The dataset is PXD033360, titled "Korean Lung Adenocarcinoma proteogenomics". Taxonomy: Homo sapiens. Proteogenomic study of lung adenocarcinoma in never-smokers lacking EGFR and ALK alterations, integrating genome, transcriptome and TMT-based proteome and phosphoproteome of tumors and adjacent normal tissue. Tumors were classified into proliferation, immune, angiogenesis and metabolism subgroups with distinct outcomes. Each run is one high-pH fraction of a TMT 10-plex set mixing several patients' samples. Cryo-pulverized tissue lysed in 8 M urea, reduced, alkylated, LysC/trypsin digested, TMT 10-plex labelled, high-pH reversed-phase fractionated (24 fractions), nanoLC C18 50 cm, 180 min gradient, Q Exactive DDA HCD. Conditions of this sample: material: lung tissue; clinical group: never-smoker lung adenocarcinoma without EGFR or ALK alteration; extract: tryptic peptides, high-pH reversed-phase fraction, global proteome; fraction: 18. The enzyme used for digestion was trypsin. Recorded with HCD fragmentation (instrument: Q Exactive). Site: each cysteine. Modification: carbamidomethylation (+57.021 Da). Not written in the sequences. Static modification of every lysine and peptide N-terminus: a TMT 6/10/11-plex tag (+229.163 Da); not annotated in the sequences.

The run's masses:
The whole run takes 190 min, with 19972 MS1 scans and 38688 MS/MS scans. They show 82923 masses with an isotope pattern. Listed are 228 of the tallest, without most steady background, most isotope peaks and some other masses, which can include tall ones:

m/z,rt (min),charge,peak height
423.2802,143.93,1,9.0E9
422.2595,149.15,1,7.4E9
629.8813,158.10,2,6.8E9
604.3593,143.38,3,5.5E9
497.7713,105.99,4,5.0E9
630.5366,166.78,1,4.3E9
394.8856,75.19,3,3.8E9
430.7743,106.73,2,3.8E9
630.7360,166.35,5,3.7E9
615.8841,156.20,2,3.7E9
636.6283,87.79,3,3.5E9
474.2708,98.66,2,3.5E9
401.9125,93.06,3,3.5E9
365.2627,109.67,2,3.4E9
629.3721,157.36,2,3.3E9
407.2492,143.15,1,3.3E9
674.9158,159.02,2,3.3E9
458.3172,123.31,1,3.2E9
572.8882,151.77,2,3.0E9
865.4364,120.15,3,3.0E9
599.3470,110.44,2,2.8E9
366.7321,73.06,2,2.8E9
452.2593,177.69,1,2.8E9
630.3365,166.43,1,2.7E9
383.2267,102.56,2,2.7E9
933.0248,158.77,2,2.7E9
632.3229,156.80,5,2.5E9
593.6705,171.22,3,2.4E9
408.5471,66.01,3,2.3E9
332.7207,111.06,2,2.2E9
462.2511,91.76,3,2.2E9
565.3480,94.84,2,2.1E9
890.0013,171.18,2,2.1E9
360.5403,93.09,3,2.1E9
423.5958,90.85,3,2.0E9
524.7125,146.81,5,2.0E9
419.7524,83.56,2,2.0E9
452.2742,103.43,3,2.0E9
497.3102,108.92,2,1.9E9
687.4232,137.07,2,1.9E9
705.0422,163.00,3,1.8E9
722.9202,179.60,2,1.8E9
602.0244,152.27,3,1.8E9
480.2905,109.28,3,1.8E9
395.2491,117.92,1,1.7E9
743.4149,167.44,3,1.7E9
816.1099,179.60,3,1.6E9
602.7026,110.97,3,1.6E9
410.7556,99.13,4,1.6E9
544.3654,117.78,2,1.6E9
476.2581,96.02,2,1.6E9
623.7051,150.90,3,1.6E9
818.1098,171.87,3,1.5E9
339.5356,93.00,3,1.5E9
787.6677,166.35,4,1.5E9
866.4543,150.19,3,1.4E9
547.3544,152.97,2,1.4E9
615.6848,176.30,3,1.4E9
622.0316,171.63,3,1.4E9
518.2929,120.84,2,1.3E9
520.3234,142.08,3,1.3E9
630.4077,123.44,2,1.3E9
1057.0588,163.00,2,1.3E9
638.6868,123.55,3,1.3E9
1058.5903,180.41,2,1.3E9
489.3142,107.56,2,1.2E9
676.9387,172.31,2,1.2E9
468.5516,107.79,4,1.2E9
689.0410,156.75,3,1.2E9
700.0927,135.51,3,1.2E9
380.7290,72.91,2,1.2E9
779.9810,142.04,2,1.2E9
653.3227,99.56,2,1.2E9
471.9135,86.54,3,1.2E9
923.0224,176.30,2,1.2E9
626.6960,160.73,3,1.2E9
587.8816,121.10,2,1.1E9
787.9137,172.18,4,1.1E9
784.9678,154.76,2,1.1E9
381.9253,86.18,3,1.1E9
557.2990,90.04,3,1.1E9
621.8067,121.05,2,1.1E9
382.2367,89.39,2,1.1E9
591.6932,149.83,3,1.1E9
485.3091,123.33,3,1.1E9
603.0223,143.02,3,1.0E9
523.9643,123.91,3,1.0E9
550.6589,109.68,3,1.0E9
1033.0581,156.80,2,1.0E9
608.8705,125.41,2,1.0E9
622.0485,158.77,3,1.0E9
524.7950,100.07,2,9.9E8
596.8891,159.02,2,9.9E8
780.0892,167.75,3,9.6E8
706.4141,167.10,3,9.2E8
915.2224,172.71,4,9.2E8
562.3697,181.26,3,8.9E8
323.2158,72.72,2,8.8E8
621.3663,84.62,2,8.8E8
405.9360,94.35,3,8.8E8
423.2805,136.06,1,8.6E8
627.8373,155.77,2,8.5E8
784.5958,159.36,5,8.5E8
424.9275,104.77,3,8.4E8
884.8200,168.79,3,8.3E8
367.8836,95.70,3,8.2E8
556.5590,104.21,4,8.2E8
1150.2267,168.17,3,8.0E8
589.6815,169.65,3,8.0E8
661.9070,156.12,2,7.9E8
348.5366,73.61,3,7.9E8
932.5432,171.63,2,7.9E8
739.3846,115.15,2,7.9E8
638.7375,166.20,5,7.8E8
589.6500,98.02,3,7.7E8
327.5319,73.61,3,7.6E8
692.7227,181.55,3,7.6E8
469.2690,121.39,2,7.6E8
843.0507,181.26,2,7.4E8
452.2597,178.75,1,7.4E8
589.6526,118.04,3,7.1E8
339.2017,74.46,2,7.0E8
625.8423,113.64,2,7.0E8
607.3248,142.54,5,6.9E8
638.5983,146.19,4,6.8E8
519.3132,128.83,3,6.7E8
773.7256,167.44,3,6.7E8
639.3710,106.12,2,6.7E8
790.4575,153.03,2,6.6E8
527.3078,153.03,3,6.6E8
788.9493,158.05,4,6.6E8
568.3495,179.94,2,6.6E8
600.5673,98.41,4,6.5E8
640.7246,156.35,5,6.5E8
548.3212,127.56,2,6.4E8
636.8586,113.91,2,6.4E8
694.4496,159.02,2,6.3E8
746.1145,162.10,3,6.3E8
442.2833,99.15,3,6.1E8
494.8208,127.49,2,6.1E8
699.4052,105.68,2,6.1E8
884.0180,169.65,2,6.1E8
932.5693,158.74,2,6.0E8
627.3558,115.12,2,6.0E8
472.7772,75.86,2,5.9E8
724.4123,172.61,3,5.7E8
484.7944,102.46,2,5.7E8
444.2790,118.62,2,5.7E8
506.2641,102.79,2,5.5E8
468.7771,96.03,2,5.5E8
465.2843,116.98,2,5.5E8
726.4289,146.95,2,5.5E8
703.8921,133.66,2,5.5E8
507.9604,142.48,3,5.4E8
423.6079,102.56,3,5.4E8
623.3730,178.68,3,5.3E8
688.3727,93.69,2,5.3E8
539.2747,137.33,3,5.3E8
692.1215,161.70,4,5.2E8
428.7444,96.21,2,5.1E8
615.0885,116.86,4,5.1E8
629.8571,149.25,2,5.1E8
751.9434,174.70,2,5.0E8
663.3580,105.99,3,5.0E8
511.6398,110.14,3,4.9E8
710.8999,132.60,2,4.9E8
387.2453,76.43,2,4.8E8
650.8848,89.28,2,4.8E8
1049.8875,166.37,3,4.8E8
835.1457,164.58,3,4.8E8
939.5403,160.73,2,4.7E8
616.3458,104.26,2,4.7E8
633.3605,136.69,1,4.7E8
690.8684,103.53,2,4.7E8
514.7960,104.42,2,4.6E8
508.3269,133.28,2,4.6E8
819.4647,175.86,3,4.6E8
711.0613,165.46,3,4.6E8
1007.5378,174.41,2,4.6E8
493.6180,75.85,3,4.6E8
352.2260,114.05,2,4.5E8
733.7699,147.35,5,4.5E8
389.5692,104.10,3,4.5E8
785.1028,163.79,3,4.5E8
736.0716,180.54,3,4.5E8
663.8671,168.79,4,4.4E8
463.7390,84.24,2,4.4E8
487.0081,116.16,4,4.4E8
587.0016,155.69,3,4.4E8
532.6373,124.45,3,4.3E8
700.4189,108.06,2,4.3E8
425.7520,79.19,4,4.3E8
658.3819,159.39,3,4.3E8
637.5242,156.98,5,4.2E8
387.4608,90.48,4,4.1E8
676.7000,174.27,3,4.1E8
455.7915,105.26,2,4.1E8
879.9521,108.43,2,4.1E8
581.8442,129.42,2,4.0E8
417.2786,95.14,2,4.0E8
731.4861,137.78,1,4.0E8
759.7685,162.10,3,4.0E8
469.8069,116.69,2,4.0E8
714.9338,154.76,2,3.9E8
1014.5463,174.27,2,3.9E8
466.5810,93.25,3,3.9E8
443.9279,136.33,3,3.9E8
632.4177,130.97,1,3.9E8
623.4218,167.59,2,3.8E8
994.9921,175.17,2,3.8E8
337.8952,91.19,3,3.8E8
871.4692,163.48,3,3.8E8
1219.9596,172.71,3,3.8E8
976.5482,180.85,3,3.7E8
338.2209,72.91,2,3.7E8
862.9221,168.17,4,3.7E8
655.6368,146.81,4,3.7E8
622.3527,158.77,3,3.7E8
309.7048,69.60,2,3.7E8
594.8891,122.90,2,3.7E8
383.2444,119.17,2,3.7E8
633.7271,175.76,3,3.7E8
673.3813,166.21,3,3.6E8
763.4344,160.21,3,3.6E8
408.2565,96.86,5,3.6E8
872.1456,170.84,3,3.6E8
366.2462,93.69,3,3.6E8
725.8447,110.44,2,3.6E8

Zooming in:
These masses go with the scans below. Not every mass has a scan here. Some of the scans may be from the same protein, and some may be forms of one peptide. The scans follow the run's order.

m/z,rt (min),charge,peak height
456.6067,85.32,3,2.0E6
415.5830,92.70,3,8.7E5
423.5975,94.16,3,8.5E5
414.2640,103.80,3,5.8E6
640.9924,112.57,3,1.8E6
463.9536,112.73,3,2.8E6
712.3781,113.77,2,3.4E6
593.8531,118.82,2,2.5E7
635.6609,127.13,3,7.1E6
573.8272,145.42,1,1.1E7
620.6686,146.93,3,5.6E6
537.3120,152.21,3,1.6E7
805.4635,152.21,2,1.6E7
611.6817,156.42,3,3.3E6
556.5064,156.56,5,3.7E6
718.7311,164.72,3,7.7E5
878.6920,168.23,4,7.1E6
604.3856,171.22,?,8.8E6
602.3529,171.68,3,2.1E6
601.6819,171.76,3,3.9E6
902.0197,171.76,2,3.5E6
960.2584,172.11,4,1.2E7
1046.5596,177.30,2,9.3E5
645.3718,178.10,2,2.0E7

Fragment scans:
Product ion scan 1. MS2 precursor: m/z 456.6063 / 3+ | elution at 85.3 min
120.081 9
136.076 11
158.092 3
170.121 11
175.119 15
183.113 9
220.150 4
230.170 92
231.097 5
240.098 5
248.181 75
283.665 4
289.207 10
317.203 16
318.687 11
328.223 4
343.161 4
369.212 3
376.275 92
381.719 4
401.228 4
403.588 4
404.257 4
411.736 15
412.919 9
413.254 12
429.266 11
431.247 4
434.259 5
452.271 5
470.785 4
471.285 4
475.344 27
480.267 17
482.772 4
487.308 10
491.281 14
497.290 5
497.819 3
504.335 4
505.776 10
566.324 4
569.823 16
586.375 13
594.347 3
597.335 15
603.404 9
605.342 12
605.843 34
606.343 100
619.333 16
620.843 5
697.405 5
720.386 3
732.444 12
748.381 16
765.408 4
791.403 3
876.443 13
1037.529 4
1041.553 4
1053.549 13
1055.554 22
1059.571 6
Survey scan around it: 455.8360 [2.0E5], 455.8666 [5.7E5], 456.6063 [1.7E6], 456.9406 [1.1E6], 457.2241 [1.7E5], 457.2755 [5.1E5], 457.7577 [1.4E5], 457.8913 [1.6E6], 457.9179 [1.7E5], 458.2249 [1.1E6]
Peak identities:
136.076  immonium Y
230.170  cleaved tag
289.207  a1
317.203  b1
318.687  b3^2+
376.275  y1
452.271  a2
475.344  y2
480.267  b2
586.375  y3-NH3
603.404  y3
732.444  y4
748.381  b4-NH3
765.408  b4
876.443  b5-NH3
Best hit: SYREQVK (confident, 99%)
Source protein: Insulin-like growth factor-binding protein 5 (IGFBP5, P24593)

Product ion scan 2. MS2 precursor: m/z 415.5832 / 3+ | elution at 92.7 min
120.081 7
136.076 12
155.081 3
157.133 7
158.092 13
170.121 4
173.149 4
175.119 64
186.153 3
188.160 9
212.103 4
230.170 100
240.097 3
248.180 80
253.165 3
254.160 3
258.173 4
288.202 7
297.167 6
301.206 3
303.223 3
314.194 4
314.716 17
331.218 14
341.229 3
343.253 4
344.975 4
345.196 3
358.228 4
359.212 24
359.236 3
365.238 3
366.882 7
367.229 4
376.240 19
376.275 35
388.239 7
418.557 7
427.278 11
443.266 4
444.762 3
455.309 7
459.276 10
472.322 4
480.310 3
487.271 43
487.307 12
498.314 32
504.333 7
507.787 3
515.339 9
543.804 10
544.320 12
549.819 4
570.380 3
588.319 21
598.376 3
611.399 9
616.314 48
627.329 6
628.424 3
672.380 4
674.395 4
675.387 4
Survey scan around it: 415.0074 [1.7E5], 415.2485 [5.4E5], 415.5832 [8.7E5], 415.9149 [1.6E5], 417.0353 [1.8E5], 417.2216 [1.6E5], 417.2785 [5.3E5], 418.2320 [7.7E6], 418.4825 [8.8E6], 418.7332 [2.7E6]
Peak identities:
158.092  y1-NH3
175.119  y1
230.170  cleaved tag
258.173  y4^2+
314.194  y2-NH3
314.716  y5^2+
331.218  y2
341.229  internal ALR
359.212  b1
427.278  y3-NH3
443.266  y7^2+
459.276  a2
487.271  b2
498.314  y4-NH3
515.339  y4
588.319  a3
611.399  y5-NH3
616.314  b3
628.424  y5
Best hit: EQEIALRR with an M+1 precursor (confident, 99%)
Source protein: GRB10-interacting GYF protein 2 (GIGYF2, Q6Y7W6)

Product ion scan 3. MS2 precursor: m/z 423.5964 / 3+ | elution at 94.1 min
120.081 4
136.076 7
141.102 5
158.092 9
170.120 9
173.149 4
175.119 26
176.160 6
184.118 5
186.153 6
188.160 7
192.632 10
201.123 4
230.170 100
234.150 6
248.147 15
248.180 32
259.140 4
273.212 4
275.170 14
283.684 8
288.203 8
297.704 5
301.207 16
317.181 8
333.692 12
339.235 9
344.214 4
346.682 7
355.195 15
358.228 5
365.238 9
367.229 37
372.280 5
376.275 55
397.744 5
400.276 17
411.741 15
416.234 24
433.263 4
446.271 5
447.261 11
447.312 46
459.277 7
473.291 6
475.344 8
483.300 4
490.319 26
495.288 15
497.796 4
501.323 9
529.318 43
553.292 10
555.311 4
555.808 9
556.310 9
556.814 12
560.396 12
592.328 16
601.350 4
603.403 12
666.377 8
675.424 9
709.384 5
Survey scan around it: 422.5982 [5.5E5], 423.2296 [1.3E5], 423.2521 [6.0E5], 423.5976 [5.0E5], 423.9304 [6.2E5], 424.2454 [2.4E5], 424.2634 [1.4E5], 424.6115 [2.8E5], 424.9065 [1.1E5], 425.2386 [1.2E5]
Peak identities:
184.118  b1^2+
230.170  cleaved tag
248.147  b2^2+
339.235  a1
346.682  b4-NH3^2+
355.195  b4^2+
367.229  b1
376.275  y1
411.741  b5^2+
447.312  y2
495.288  b2
560.396  y3
675.424  y4
709.384  b4
Best hit: HQVDLAK (confident, 99%)
Source protein: Dystonin (DST, Q03001)

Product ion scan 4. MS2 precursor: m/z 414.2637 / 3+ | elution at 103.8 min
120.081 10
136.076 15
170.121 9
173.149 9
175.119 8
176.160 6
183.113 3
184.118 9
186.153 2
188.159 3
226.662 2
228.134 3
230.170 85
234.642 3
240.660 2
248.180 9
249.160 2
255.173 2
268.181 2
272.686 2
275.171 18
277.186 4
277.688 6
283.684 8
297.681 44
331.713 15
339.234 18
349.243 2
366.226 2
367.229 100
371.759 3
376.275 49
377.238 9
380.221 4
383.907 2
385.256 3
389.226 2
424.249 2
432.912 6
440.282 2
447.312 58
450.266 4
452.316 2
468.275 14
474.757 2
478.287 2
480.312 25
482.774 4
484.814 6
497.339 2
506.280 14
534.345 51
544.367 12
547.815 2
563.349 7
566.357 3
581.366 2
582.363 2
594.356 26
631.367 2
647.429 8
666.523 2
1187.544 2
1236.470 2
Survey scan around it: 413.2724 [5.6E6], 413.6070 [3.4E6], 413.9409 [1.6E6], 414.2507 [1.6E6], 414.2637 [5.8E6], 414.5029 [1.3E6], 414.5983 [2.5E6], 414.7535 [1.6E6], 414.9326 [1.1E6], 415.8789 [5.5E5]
Peak identities:
184.118  b1^2+
228.134  internal LN
230.170  cleaved tag
240.660  b2^2+
297.681  b3^2+
339.234  a1
367.229  b1
376.275  y1
389.226  b5-NH3^2+
424.249  b6-H2O^2+
447.312  y2
452.316  a2
480.312  b2
534.345  y3
566.357  a3
594.356  b3
647.429  y4
Best hit: HLNLSAK (confident, 98%)
Source protein: Rho GTPase-activating protein 10 (ARHGAP10, A1A4S6) (or a close relative)

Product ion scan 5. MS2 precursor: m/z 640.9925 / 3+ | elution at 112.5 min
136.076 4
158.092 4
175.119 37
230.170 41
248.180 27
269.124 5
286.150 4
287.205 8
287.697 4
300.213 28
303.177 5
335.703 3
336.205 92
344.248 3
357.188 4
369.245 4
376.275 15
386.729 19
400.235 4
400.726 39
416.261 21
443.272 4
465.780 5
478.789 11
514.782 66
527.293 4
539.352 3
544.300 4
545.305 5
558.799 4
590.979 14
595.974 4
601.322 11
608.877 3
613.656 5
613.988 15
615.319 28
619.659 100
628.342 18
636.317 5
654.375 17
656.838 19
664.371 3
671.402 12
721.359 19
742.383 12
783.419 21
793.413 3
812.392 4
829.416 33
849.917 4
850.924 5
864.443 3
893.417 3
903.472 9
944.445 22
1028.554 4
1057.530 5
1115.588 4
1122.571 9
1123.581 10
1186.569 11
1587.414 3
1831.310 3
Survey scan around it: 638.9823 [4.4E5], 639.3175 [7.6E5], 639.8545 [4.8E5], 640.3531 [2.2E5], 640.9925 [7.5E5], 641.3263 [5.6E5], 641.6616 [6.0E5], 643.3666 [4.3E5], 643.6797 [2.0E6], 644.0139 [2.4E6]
Peak identities:
158.092  y1-NH3
175.119  y1
230.170  cleaved tag
286.150  y2-NH3
303.177  y2
336.205  b4^2+
400.726  b5^2+
416.261  y3
514.782  b7^2+
527.293  y4-H2O
539.352  b3-NH3
545.305  y4
615.319  b9^2+
619.659  prec-CH4SO^3+
628.342  y5-CH4SO
654.375  b4-NH3
671.402  b4
742.383  y6-CH4SO
783.419  b5-NH3
829.416  y7-CH4SO
893.417  y7
944.445  y8-CH4SO
1028.554  b7
1057.530  y9-CH4SO
1115.588  b8
1186.569  y10-CH4SO
Best hit: RIGDELDSNM[+15.9949]ELQR (confident, 99%)
Source protein: Apoptosis regulator BAX (BAX, Q07812)

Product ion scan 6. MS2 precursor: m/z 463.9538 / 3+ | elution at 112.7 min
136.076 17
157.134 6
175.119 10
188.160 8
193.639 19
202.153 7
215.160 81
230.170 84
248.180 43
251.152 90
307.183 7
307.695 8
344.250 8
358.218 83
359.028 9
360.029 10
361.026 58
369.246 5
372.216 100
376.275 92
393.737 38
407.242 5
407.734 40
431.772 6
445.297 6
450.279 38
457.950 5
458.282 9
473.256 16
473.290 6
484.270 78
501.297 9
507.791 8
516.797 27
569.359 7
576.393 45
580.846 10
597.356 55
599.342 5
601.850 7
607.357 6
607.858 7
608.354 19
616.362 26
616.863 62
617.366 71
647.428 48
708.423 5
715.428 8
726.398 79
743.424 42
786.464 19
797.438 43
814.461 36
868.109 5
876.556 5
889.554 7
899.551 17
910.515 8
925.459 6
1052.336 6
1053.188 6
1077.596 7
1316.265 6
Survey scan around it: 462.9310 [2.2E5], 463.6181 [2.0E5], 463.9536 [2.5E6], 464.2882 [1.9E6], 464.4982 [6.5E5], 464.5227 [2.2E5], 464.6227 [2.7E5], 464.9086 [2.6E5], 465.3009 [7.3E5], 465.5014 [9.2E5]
Peak identities:
193.639  b1^2+
230.170  cleaved tag
251.152  b2^2+
307.695  b3^2+
372.216  b4^2+
376.275  y1
407.734  b5^2+
445.297  y2-H2O
457.950  prec-H2O^3+
458.282  prec-NH3^3+
484.270  b2-NH3
501.297  b2
507.791  b7^2+
576.393  y3
597.356  b3-NH3
647.428  y4
715.428  a4
726.398  b4-NH3
743.424  b4
786.464  a5
797.438  b5-NH3
814.461  b5
889.554  y6
910.515  b6-NH3
Best hit: RDLEALSK (confident, 99%)
Source protein: Dystonin (DST, Q03001)

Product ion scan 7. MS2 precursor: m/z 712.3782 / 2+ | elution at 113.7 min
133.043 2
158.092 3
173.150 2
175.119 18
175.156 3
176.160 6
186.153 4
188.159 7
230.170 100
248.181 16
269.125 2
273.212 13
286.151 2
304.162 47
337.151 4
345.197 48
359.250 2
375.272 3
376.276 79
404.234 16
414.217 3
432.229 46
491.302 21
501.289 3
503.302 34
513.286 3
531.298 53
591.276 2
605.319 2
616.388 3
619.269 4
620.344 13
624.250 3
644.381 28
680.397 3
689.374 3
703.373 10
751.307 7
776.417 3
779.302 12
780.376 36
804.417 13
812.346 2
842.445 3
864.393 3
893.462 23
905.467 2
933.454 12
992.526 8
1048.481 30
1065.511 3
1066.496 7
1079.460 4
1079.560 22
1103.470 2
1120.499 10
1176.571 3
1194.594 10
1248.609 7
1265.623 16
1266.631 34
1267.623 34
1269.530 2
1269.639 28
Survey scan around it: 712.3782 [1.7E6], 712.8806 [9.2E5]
Peak identities:
133.043  immonium C(cam)
230.170  cleaved tag
345.197  b1
359.250  y1-NH3
376.276  y1
404.234  a2
414.217  b2-H2O
432.229  b2
491.302  y2
503.302  a3
513.286  b3-H2O
531.298  b3
616.388  a4
620.344  y3
644.381  b4
703.373  prec-H2O^2+
776.417  a5
780.376  y4
804.417  b5
893.462  y5
933.454  b6
992.526  y6
1048.481  b7
1079.560  y7
Best hit: DSVICEDK (confident, 99%)
Source protein: Dystonin (DST, Q03001)

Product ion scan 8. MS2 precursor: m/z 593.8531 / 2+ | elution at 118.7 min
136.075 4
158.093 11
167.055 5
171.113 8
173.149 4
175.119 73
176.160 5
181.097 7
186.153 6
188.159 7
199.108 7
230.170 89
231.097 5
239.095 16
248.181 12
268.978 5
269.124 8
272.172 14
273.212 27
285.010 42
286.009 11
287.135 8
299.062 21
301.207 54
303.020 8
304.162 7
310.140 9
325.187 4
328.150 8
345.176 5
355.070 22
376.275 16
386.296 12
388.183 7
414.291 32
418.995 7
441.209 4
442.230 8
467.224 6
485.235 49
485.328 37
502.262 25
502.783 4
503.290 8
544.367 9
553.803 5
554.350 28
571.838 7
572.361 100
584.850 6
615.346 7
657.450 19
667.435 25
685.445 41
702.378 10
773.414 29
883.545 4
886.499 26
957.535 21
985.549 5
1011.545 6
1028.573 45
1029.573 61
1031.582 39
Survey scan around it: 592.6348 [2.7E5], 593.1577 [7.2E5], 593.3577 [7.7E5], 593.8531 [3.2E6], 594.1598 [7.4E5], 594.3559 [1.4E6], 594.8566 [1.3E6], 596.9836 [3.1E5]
Peak identities:
158.093  y1-NH3
171.113  internal PT-CO
175.119  y1
181.097  internal PT-H2O
199.108  internal PT
230.170  cleaved tag
231.097  internal TE
273.212  a1
287.135  y2-NH3
301.207  b1
304.162  y2
310.140  internal PTE-H2O
328.150  internal PTE
386.296  a2
388.183  y3-NH3
414.291  b2
485.235  y4-NH3
485.328  b3
502.262  y4
544.367  a4
554.350  b4-H2O
572.361  b4
584.850  prec-H2O^2+
615.346  y5
657.450  a5
667.435  b5-H2O
685.445  b5
702.378  y6
773.414  y7
883.545  b7
886.499  y8
Best hit: AIASIPTER (confident, 99%)
Source protein: Integrin alpha-2 (ITGA2, P17301)

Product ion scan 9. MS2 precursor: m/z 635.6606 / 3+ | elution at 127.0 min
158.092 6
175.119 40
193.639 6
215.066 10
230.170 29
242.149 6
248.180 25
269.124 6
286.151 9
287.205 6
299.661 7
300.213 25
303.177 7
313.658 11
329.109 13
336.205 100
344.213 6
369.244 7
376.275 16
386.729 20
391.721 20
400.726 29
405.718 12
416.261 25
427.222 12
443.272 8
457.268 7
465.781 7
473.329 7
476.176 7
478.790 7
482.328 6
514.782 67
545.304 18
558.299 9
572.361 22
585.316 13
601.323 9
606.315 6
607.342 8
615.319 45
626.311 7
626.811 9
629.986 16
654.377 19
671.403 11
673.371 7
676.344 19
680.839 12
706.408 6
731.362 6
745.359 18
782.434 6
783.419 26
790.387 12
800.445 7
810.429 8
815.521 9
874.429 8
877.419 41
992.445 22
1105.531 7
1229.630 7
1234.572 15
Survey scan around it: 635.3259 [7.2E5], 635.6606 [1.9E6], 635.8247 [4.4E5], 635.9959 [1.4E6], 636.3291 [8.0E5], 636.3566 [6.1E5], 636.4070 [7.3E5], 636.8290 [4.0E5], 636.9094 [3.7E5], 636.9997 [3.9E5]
Relative to scan 5, this peptide measures about 16.00 Da lighter. The peaks in common include scan 5's b4^2+, b5^2+, b7^2+, b9^2+, y1, y2, y3 and y4. Moved by the same mass: that scan's y7 to 877.419.
Peak identities:
158.092  y1-NH3
175.119  y1
193.639  b1^2+
230.170  cleaved tag
242.149  internal LQ
286.151  y2-NH3
303.177  y2
336.205  b4^2+
391.721  b5-H2O^2+
400.726  b5^2+
416.261  y3
457.268  b6^2+
482.328  b2-NH3
514.782  b7^2+
545.304  y4
558.299  b8^2+
606.315  b9-H2O^2+
615.319  b9^2+
629.986  prec-NH3^3+
654.377  b4-NH3
671.403  b4
676.344  y5
680.839  b10^2+
745.359  b11^2+
782.434  b5-H2O
783.419  b5-NH3
790.387  y6
800.445  b5
877.419  y7
992.445  y8
1105.531  y9
1229.630  b9
1234.572  y10
Best hit: RIGDELDSNMELQR (confident, 99%)
Source protein: Apoptosis regulator BAX (BAX, Q07812)

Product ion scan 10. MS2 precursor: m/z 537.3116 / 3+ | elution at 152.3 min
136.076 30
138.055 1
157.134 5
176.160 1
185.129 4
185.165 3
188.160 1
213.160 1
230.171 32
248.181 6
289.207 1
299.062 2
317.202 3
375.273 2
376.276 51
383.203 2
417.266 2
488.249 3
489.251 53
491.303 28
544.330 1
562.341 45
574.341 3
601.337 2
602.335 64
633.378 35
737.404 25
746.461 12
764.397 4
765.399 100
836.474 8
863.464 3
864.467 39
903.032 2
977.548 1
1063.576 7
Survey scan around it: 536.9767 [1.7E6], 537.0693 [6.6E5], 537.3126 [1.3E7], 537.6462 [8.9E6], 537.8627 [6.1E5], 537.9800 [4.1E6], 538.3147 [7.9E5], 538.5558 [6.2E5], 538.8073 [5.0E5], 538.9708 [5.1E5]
Peak identities:
136.076  immonium Y
157.134  internal LA-CO
185.129  internal LA
185.165  internal VL-CO
213.160  internal VL
230.171  cleaved tag
289.207  a1
317.202  b1
376.276  y1
489.251  b3
491.303  y2
544.330  y3-H2O
562.341  y3
574.341  a4
602.335  b4
633.378  y4
737.404  a5
746.461  y5
765.399  b5
836.474  a6
864.467  b6
977.548  b7
Best hit: SGDLYVLAADK (confident, 99%)
Source protein: Isoleucine--tRNA ligase, mitochondrial (IARS2, Q9NSE4)

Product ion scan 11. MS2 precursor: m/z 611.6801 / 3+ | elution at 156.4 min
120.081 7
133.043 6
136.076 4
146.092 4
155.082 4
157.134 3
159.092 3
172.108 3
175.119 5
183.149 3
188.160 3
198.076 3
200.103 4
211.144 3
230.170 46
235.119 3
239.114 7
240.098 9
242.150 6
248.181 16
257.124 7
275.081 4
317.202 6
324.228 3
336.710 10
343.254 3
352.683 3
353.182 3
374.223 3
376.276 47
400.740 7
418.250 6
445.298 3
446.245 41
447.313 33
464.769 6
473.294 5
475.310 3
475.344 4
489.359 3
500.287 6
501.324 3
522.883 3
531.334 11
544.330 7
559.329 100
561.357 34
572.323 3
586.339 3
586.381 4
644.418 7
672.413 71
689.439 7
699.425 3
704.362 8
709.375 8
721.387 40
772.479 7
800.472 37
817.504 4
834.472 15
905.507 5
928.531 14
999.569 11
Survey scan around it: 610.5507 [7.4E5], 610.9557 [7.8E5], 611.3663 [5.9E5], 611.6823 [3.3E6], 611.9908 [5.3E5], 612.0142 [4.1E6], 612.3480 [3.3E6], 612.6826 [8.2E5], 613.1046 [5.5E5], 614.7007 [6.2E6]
Peak identities:
133.043  immonium C(cam)
172.108  internal QA-CO
200.103  internal QA
230.170  cleaved tag
242.150  internal LQ
257.124  internal QQ
275.081  internal CN
317.202  b1
352.683  y4-NH3^2+
376.276  y1
418.250  a2
446.245  b2
447.313  y2
531.334  a3
544.330  y3-NH3
559.329  b3
561.357  y3
644.418  a4
672.413  b4
704.362  y4-NH3
721.387  y4
772.479  a5
800.472  b5
834.472  y5
905.507  y6
928.531  b6
999.569  b7
Best hit: SELLQQALCNAK (confident, 99%)
Source protein: Dystonin (DST, Q03001)

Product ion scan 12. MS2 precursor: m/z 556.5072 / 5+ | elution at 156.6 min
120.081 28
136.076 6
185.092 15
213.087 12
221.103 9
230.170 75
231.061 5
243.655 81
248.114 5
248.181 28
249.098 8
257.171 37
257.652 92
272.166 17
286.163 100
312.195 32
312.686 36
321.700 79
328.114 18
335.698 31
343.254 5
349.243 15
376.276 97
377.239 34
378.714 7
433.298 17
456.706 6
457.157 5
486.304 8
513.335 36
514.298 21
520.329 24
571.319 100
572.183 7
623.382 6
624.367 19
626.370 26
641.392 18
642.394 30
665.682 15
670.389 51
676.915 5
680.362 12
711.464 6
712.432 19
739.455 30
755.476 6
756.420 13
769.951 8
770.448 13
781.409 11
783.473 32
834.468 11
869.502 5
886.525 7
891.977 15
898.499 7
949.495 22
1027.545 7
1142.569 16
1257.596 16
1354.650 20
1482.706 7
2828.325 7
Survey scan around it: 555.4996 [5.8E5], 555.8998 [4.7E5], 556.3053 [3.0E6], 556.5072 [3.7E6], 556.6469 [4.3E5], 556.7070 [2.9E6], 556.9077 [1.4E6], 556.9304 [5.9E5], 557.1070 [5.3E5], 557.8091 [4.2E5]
Peak identities:
120.081  immonium F
185.092  internal PD-CO
213.087  internal PD
230.170  cleaved tag
231.061  internal DD
257.171  y2^2+
257.652  b2^2+
286.163  b3^2+
312.686  y3-NH3^2+
328.114  internal PDD
335.698  b4^2+
349.243  a1
376.276  y1
377.239  b1
378.714  y4^2+
457.157  internal PDDE
486.304  a2
513.335  y2
514.298  b2
571.319  b3
572.183  internal PDDED
623.382  y3-H2O
624.367  y3-NH3
641.392  y3
642.394  a4
665.682  y15^3+
670.389  b4
676.915  y9^2+
712.432  y10^2+
755.476  a5
756.420  y4
769.951  y11^2+
770.448  y11^2+ isotope
783.473  b5
834.468  y12^2+
869.502  y5
891.977  y13^2+
949.495  y14^2+
1354.650  b10
Best hit: FHGVLPDDEDALRTLIDQHK with an M+1 precursor (confident, 99%)
Source protein: Dystonin (DST, Q03001)

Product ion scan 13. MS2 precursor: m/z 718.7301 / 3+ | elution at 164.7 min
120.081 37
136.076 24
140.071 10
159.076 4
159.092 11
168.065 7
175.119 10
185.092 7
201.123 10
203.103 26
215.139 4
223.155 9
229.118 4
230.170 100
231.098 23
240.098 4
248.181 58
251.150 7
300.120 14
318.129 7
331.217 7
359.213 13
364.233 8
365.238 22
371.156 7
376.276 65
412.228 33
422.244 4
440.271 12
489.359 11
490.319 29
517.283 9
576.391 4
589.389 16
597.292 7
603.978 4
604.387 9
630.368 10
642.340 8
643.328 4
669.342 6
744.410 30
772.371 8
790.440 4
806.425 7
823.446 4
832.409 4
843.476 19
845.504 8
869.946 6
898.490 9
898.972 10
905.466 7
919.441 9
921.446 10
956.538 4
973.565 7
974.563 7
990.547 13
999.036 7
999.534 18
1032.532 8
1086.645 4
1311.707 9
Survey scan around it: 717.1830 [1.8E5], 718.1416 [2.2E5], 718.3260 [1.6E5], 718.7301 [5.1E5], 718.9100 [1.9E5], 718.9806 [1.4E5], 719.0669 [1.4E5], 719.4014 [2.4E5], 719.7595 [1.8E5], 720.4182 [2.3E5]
Peak identities:
120.081  immonium F
230.170  cleaved tag
331.217  a1
359.213  b1
376.276  y1
412.228  y4^2+
517.283  b3
630.368  b4
744.410  b5
806.425  y4-NH3
823.446  y4
843.476  b6
898.490  y13^2+
921.446  y5-NH3
990.547  b7
1311.707  y8
Best hit: ETGLNVFLLDMCRK (confident, 99%)
Source protein: Mucosa-associated lymphoid tissue lymphoma translocation protein 1 (MALT1, Q9UDY8)

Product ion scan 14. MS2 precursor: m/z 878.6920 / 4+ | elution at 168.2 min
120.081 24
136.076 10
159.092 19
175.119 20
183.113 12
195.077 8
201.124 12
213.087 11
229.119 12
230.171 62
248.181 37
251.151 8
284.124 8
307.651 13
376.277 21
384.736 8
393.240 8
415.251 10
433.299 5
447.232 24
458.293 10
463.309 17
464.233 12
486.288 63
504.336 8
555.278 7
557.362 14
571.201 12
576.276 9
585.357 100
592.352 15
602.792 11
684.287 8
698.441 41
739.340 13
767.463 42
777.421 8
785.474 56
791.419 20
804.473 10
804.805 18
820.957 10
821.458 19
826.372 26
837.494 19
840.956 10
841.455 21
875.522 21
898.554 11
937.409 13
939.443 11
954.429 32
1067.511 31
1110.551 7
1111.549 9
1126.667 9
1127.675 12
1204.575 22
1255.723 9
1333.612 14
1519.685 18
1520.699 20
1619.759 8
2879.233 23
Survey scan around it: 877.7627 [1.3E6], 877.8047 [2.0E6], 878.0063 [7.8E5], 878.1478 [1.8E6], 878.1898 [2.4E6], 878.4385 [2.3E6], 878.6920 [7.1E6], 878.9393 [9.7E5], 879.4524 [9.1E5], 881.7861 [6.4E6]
Peak identities:
120.081  immonium F
136.076  immonium Y
159.092  immonium W
175.119  y1
183.113  internal LS-H2O
201.124  internal LS
229.119  internal LD
230.171  cleaved tag
251.151  internal HL
415.251  b3
447.232  y4
458.293  a4
486.288  b4
557.362  a5
576.276  y5
585.357  b5
602.792  y10^2+
698.441  b6
739.340  y6
767.463  b7-H2O
785.474  b7
826.372  y7
898.554  b8
937.409  y8-NH3
954.429  y8
1067.511  y9
1126.667  b10
1127.675  b10 isotope
1204.575  y10
1255.723  b11
1333.612  y11
1519.685  y12
1520.699  y12 isotope
Best hit: AGGAVLSILDEM[+15.9949]ENVFVWEHLQSYEGQSR with an M+2 precursor (fairly confident, 85%); else anything else (doubtful, 15%)
Source protein: C-type mannose receptor 2 (MRC2, Q9UBG0)

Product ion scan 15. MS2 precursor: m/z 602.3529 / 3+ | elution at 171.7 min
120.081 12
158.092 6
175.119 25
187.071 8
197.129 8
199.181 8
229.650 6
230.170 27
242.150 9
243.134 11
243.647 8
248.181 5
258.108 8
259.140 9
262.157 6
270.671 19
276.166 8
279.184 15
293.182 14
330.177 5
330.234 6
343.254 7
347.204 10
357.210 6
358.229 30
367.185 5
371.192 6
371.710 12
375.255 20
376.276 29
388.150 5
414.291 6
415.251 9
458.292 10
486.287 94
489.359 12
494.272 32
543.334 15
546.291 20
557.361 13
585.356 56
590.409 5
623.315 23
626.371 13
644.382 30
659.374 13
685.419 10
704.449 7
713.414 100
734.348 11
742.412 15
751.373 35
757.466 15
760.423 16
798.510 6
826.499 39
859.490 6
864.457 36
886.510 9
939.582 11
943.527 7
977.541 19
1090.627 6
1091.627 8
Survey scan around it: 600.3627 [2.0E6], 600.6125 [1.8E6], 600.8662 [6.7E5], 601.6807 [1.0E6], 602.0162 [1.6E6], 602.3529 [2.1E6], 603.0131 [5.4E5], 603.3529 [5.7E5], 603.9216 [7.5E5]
Peak identities:
120.081  immonium F
158.092  y1-NH3
175.119  y1
230.170  cleaved tag
242.150  internal QI
258.108  internal QE
259.140  y2-NH3
276.166  y2
330.177  y3-NH3
330.234  a1
347.204  y3
358.229  b1
367.185  y6-H2O^2+
371.192  internal LQE
458.292  a2
486.287  b2
494.272  y4
557.361  a3
585.356  b3
623.315  y5
659.374  y11^2+
685.419  a4
713.414  b4
734.348  y6-NH3
751.373  y6
826.499  b5
864.457  y7
939.582  b6
977.541  y8
1090.627  y9
1091.627  y9 isotope
Best hit: QQVQILLQEFATR with an M+2 precursor (confident, 99%)
Source protein: Dystonin (DST, Q03001)

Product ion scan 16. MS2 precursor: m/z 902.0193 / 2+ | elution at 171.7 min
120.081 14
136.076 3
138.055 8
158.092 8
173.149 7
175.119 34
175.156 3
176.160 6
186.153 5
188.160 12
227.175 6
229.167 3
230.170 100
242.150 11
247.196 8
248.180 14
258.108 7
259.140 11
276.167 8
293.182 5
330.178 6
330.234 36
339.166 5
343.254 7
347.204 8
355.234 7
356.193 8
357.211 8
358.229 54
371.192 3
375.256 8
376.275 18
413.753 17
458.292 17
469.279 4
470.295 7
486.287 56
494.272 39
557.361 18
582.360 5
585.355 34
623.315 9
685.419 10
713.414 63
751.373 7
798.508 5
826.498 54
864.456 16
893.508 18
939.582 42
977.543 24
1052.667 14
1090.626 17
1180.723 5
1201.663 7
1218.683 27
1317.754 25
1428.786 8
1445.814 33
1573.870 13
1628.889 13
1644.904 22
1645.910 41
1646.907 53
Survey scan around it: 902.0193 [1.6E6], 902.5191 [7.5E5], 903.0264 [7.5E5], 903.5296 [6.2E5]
Peak identities:
120.081  immonium F
158.092  y1-NH3
175.119  y1
227.175  internal IL
230.170  cleaved tag
242.150  internal QI
258.108  internal QE
259.140  y2-NH3
276.167  y2
330.178  y3-NH3
330.234  a1
347.204  y3
355.234  internal QIL
356.193  internal QVQ
358.229  b1
371.192  internal LQE
458.292  a2
469.279  internal QVQI
486.287  b2
494.272  y4
557.361  a3
585.355  b3
623.315  y5
685.419  a4
713.414  b4
751.373  y6
798.508  a5
826.498  b5
864.456  y7
893.508  prec-NH3^2+
939.582  b6
977.543  y8
1052.667  b7
1090.626  y9
1180.723  b8
1201.663  y10-NH3
1218.683  y10
1317.754  y11
1428.786  y12-NH3
1445.814  y12
Best hit: QQVQILLQEFATR (confident, 99%)
Source protein: Dystonin (DST, Q03001)

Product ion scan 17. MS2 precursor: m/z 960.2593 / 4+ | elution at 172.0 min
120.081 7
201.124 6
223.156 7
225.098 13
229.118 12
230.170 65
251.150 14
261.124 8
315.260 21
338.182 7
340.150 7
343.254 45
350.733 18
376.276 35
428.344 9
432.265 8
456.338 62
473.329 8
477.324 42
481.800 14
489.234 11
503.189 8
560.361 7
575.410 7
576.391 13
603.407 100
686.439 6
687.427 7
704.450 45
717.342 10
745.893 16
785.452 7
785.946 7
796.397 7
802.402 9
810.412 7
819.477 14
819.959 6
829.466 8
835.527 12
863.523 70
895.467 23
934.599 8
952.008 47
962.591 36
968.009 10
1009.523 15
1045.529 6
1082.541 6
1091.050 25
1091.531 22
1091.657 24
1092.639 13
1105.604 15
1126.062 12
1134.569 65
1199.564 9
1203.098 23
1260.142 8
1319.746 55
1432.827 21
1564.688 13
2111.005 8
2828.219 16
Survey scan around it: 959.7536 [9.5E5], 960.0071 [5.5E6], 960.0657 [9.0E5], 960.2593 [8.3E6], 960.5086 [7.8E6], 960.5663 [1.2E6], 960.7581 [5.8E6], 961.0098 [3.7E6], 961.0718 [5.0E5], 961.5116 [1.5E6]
Peak identities:
120.081  immonium F
201.124  internal VT
223.156  internal LH-CO
225.098  internal HS
229.118  internal VE
230.170  cleaved tag
251.150  internal LH
261.124  internal PY
315.260  a1
338.182  internal LHS
343.254  b1
376.276  y1
428.344  a2
456.338  b2
477.324  y2
489.234  internal PYVE
503.189  internal HSYD
575.410  a3
576.391  y3
603.407  b3
686.439  y4-H2O
687.427  y4-NH3
704.450  y4
717.342  internal PYVELD
745.893  y11^2+
785.452  b11^2+
802.402  y19^3+
810.412  y12^2+
819.477  y5
819.959  b12-H2O^2+
835.527  a5
863.523  b5
895.467  y14^2+
934.599  a6
952.008  y15^2+
962.591  b6
968.009  b14^2+
1009.523  y16^2+
1082.541  y17-NH3^2+
1091.050  y17^2+
1105.604  y8
1126.062  y18-NH3^2+
1134.569  y18^2+
1203.098  y19^2+
1319.746  b9
1432.827  b10
Best hit: LIFPYVELDLHSYDLGIENRDATNDQVTK with an M+1 precursor (confident, 99%)
Source protein: Isocitrate dehydrogenase [NADP] cytoplasmic (IDH1, O75874)

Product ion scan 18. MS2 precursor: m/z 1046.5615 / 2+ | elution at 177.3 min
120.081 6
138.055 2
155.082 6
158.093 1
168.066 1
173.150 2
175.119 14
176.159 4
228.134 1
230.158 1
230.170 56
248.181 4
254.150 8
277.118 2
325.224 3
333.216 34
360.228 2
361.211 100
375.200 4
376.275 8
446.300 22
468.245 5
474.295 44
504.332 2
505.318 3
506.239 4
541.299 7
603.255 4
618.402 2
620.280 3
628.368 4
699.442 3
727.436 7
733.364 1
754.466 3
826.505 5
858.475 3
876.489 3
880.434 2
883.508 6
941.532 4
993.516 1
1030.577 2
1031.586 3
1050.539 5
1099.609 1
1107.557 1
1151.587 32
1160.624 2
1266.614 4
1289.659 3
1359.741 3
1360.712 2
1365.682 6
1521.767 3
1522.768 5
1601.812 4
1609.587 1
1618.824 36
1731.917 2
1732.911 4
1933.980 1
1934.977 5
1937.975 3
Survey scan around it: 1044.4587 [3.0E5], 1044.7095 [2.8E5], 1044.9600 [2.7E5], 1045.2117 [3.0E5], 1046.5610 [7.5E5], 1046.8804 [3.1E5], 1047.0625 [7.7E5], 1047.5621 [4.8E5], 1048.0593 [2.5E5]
Peak identities:
120.081  immonium F
155.082  internal PG
158.093  y1-NH3
175.119  y1
228.134  internal IN
230.170  cleaved tag
254.150  internal PGV
333.216  a1
361.211  b1
375.200  y3
446.300  a2
468.245  internal PGVVD
474.295  b2
506.239  y4
603.255  y5-NH3
620.280  y5
628.368  b4
699.442  a5
727.436  b5
733.364  y6
826.505  b6
880.434  y7
941.532  b7
993.516  y8
1050.539  y9
1099.609  b9
1151.587  y10
1266.614  y11
1359.741  b11
1365.682  y12
1521.767  y14
1522.768  y14 isotope
1618.824  y15
1731.917  y16
Best hit: MIPGVVDTGLFINMAER (confident, 99%)
Source protein: Ribose-5-phosphate isomerase (RPIA, P49247)

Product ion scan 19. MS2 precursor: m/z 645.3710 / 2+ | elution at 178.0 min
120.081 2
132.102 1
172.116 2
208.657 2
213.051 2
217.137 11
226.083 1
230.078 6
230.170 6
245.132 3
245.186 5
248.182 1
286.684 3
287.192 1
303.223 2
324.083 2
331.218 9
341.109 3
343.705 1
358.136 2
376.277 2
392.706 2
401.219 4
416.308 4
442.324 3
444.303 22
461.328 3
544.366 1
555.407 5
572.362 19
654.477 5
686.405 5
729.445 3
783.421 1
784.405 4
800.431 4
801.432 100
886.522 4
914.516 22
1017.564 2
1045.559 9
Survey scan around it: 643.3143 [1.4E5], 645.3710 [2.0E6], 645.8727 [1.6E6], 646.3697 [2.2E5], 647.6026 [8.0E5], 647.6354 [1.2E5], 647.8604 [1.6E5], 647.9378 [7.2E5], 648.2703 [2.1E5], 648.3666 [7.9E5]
Peak identities:
132.102  y1
217.137  internal IM-CO
230.078  internal ND
230.170  cleaved tag
245.132  internal IM
245.186  y2
303.223  a1
331.218  b1
358.136  internal QND
416.308  a2
444.303  b2
544.366  a3
572.362  b3
686.405  b4
783.421  b5-H2O
784.405  b5-NH3
801.432  b5
886.522  a6
914.516  b6
1017.564  a7
1045.559  b7
Best hit: TIQNDIMLL (confident, 99%)
Source protein: Cathepsin G (CTSG, P08311)

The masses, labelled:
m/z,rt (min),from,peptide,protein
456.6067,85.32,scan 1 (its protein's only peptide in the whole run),SYREQVK,IGFBP5 (rests on one peptide)
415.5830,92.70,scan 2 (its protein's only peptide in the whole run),EQEIALRR with an M+1 precursor,GIGYF2 (rests on one peptide)
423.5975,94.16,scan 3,HQVDLAK,DST
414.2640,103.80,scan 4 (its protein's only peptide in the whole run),HLNLSAK,ARHGAP10 (or a close relative) (rests on one peptide)
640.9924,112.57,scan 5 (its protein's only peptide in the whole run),RIGDELDSNM[+15.9949]ELQR,BAX (rests on one peptide)
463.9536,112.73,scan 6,RDLEALSK,DST
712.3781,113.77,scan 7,DSVICEDK,DST
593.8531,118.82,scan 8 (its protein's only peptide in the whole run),AIASIPTER,ITGA2 (rests on one peptide)
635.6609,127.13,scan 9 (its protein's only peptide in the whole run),RIGDELDSNMELQR,BAX (rests on one peptide)
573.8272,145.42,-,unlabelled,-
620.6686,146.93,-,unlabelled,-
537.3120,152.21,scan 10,SGDLYVLAADK,IARS2
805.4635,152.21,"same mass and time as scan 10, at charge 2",SGDLYVLAADK,IARS2
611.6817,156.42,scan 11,SELLQQALCNAK,DST
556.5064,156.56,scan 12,FHGVLPDDEDALRTLIDQHK with an M+1 precursor,DST
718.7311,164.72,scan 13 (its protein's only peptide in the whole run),ETGLNVFLLDMCRK,MALT1 (rests on one peptide)
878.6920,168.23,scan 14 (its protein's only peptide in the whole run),AGGAVLSILDEM[+15.9949]ENVFVWEHLQSYEGQSR with an M+2 precursor,MRC2 (rests on one peptide)
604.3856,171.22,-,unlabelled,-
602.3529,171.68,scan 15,QQVQILLQEFATR with an M+2 precursor,DST
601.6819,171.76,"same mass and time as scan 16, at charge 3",QQVQILLQEFATR,DST
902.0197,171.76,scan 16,QQVQILLQEFATR,DST
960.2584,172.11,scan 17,LIFPYVELDLHSYDLGIENRDATNDQVTK with an M+1 precursor,IDH1
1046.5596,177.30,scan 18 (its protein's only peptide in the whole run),MIPGVVDTGLFINMAER,RPIA (rests on one peptide)
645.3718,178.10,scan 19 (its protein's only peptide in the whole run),TIQNDIMLL,CTSG (rests on one peptide)

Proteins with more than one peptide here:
- Scans 3, 6, 7, 11, 12, 15 and 16: 6 peptides of Dystonin (DST, Q03001). These scans cover residues 396-403, 4666-4678, 5116-5122, 5253-5260, 5602-5613 and 6947-6966 of its 7570 residues.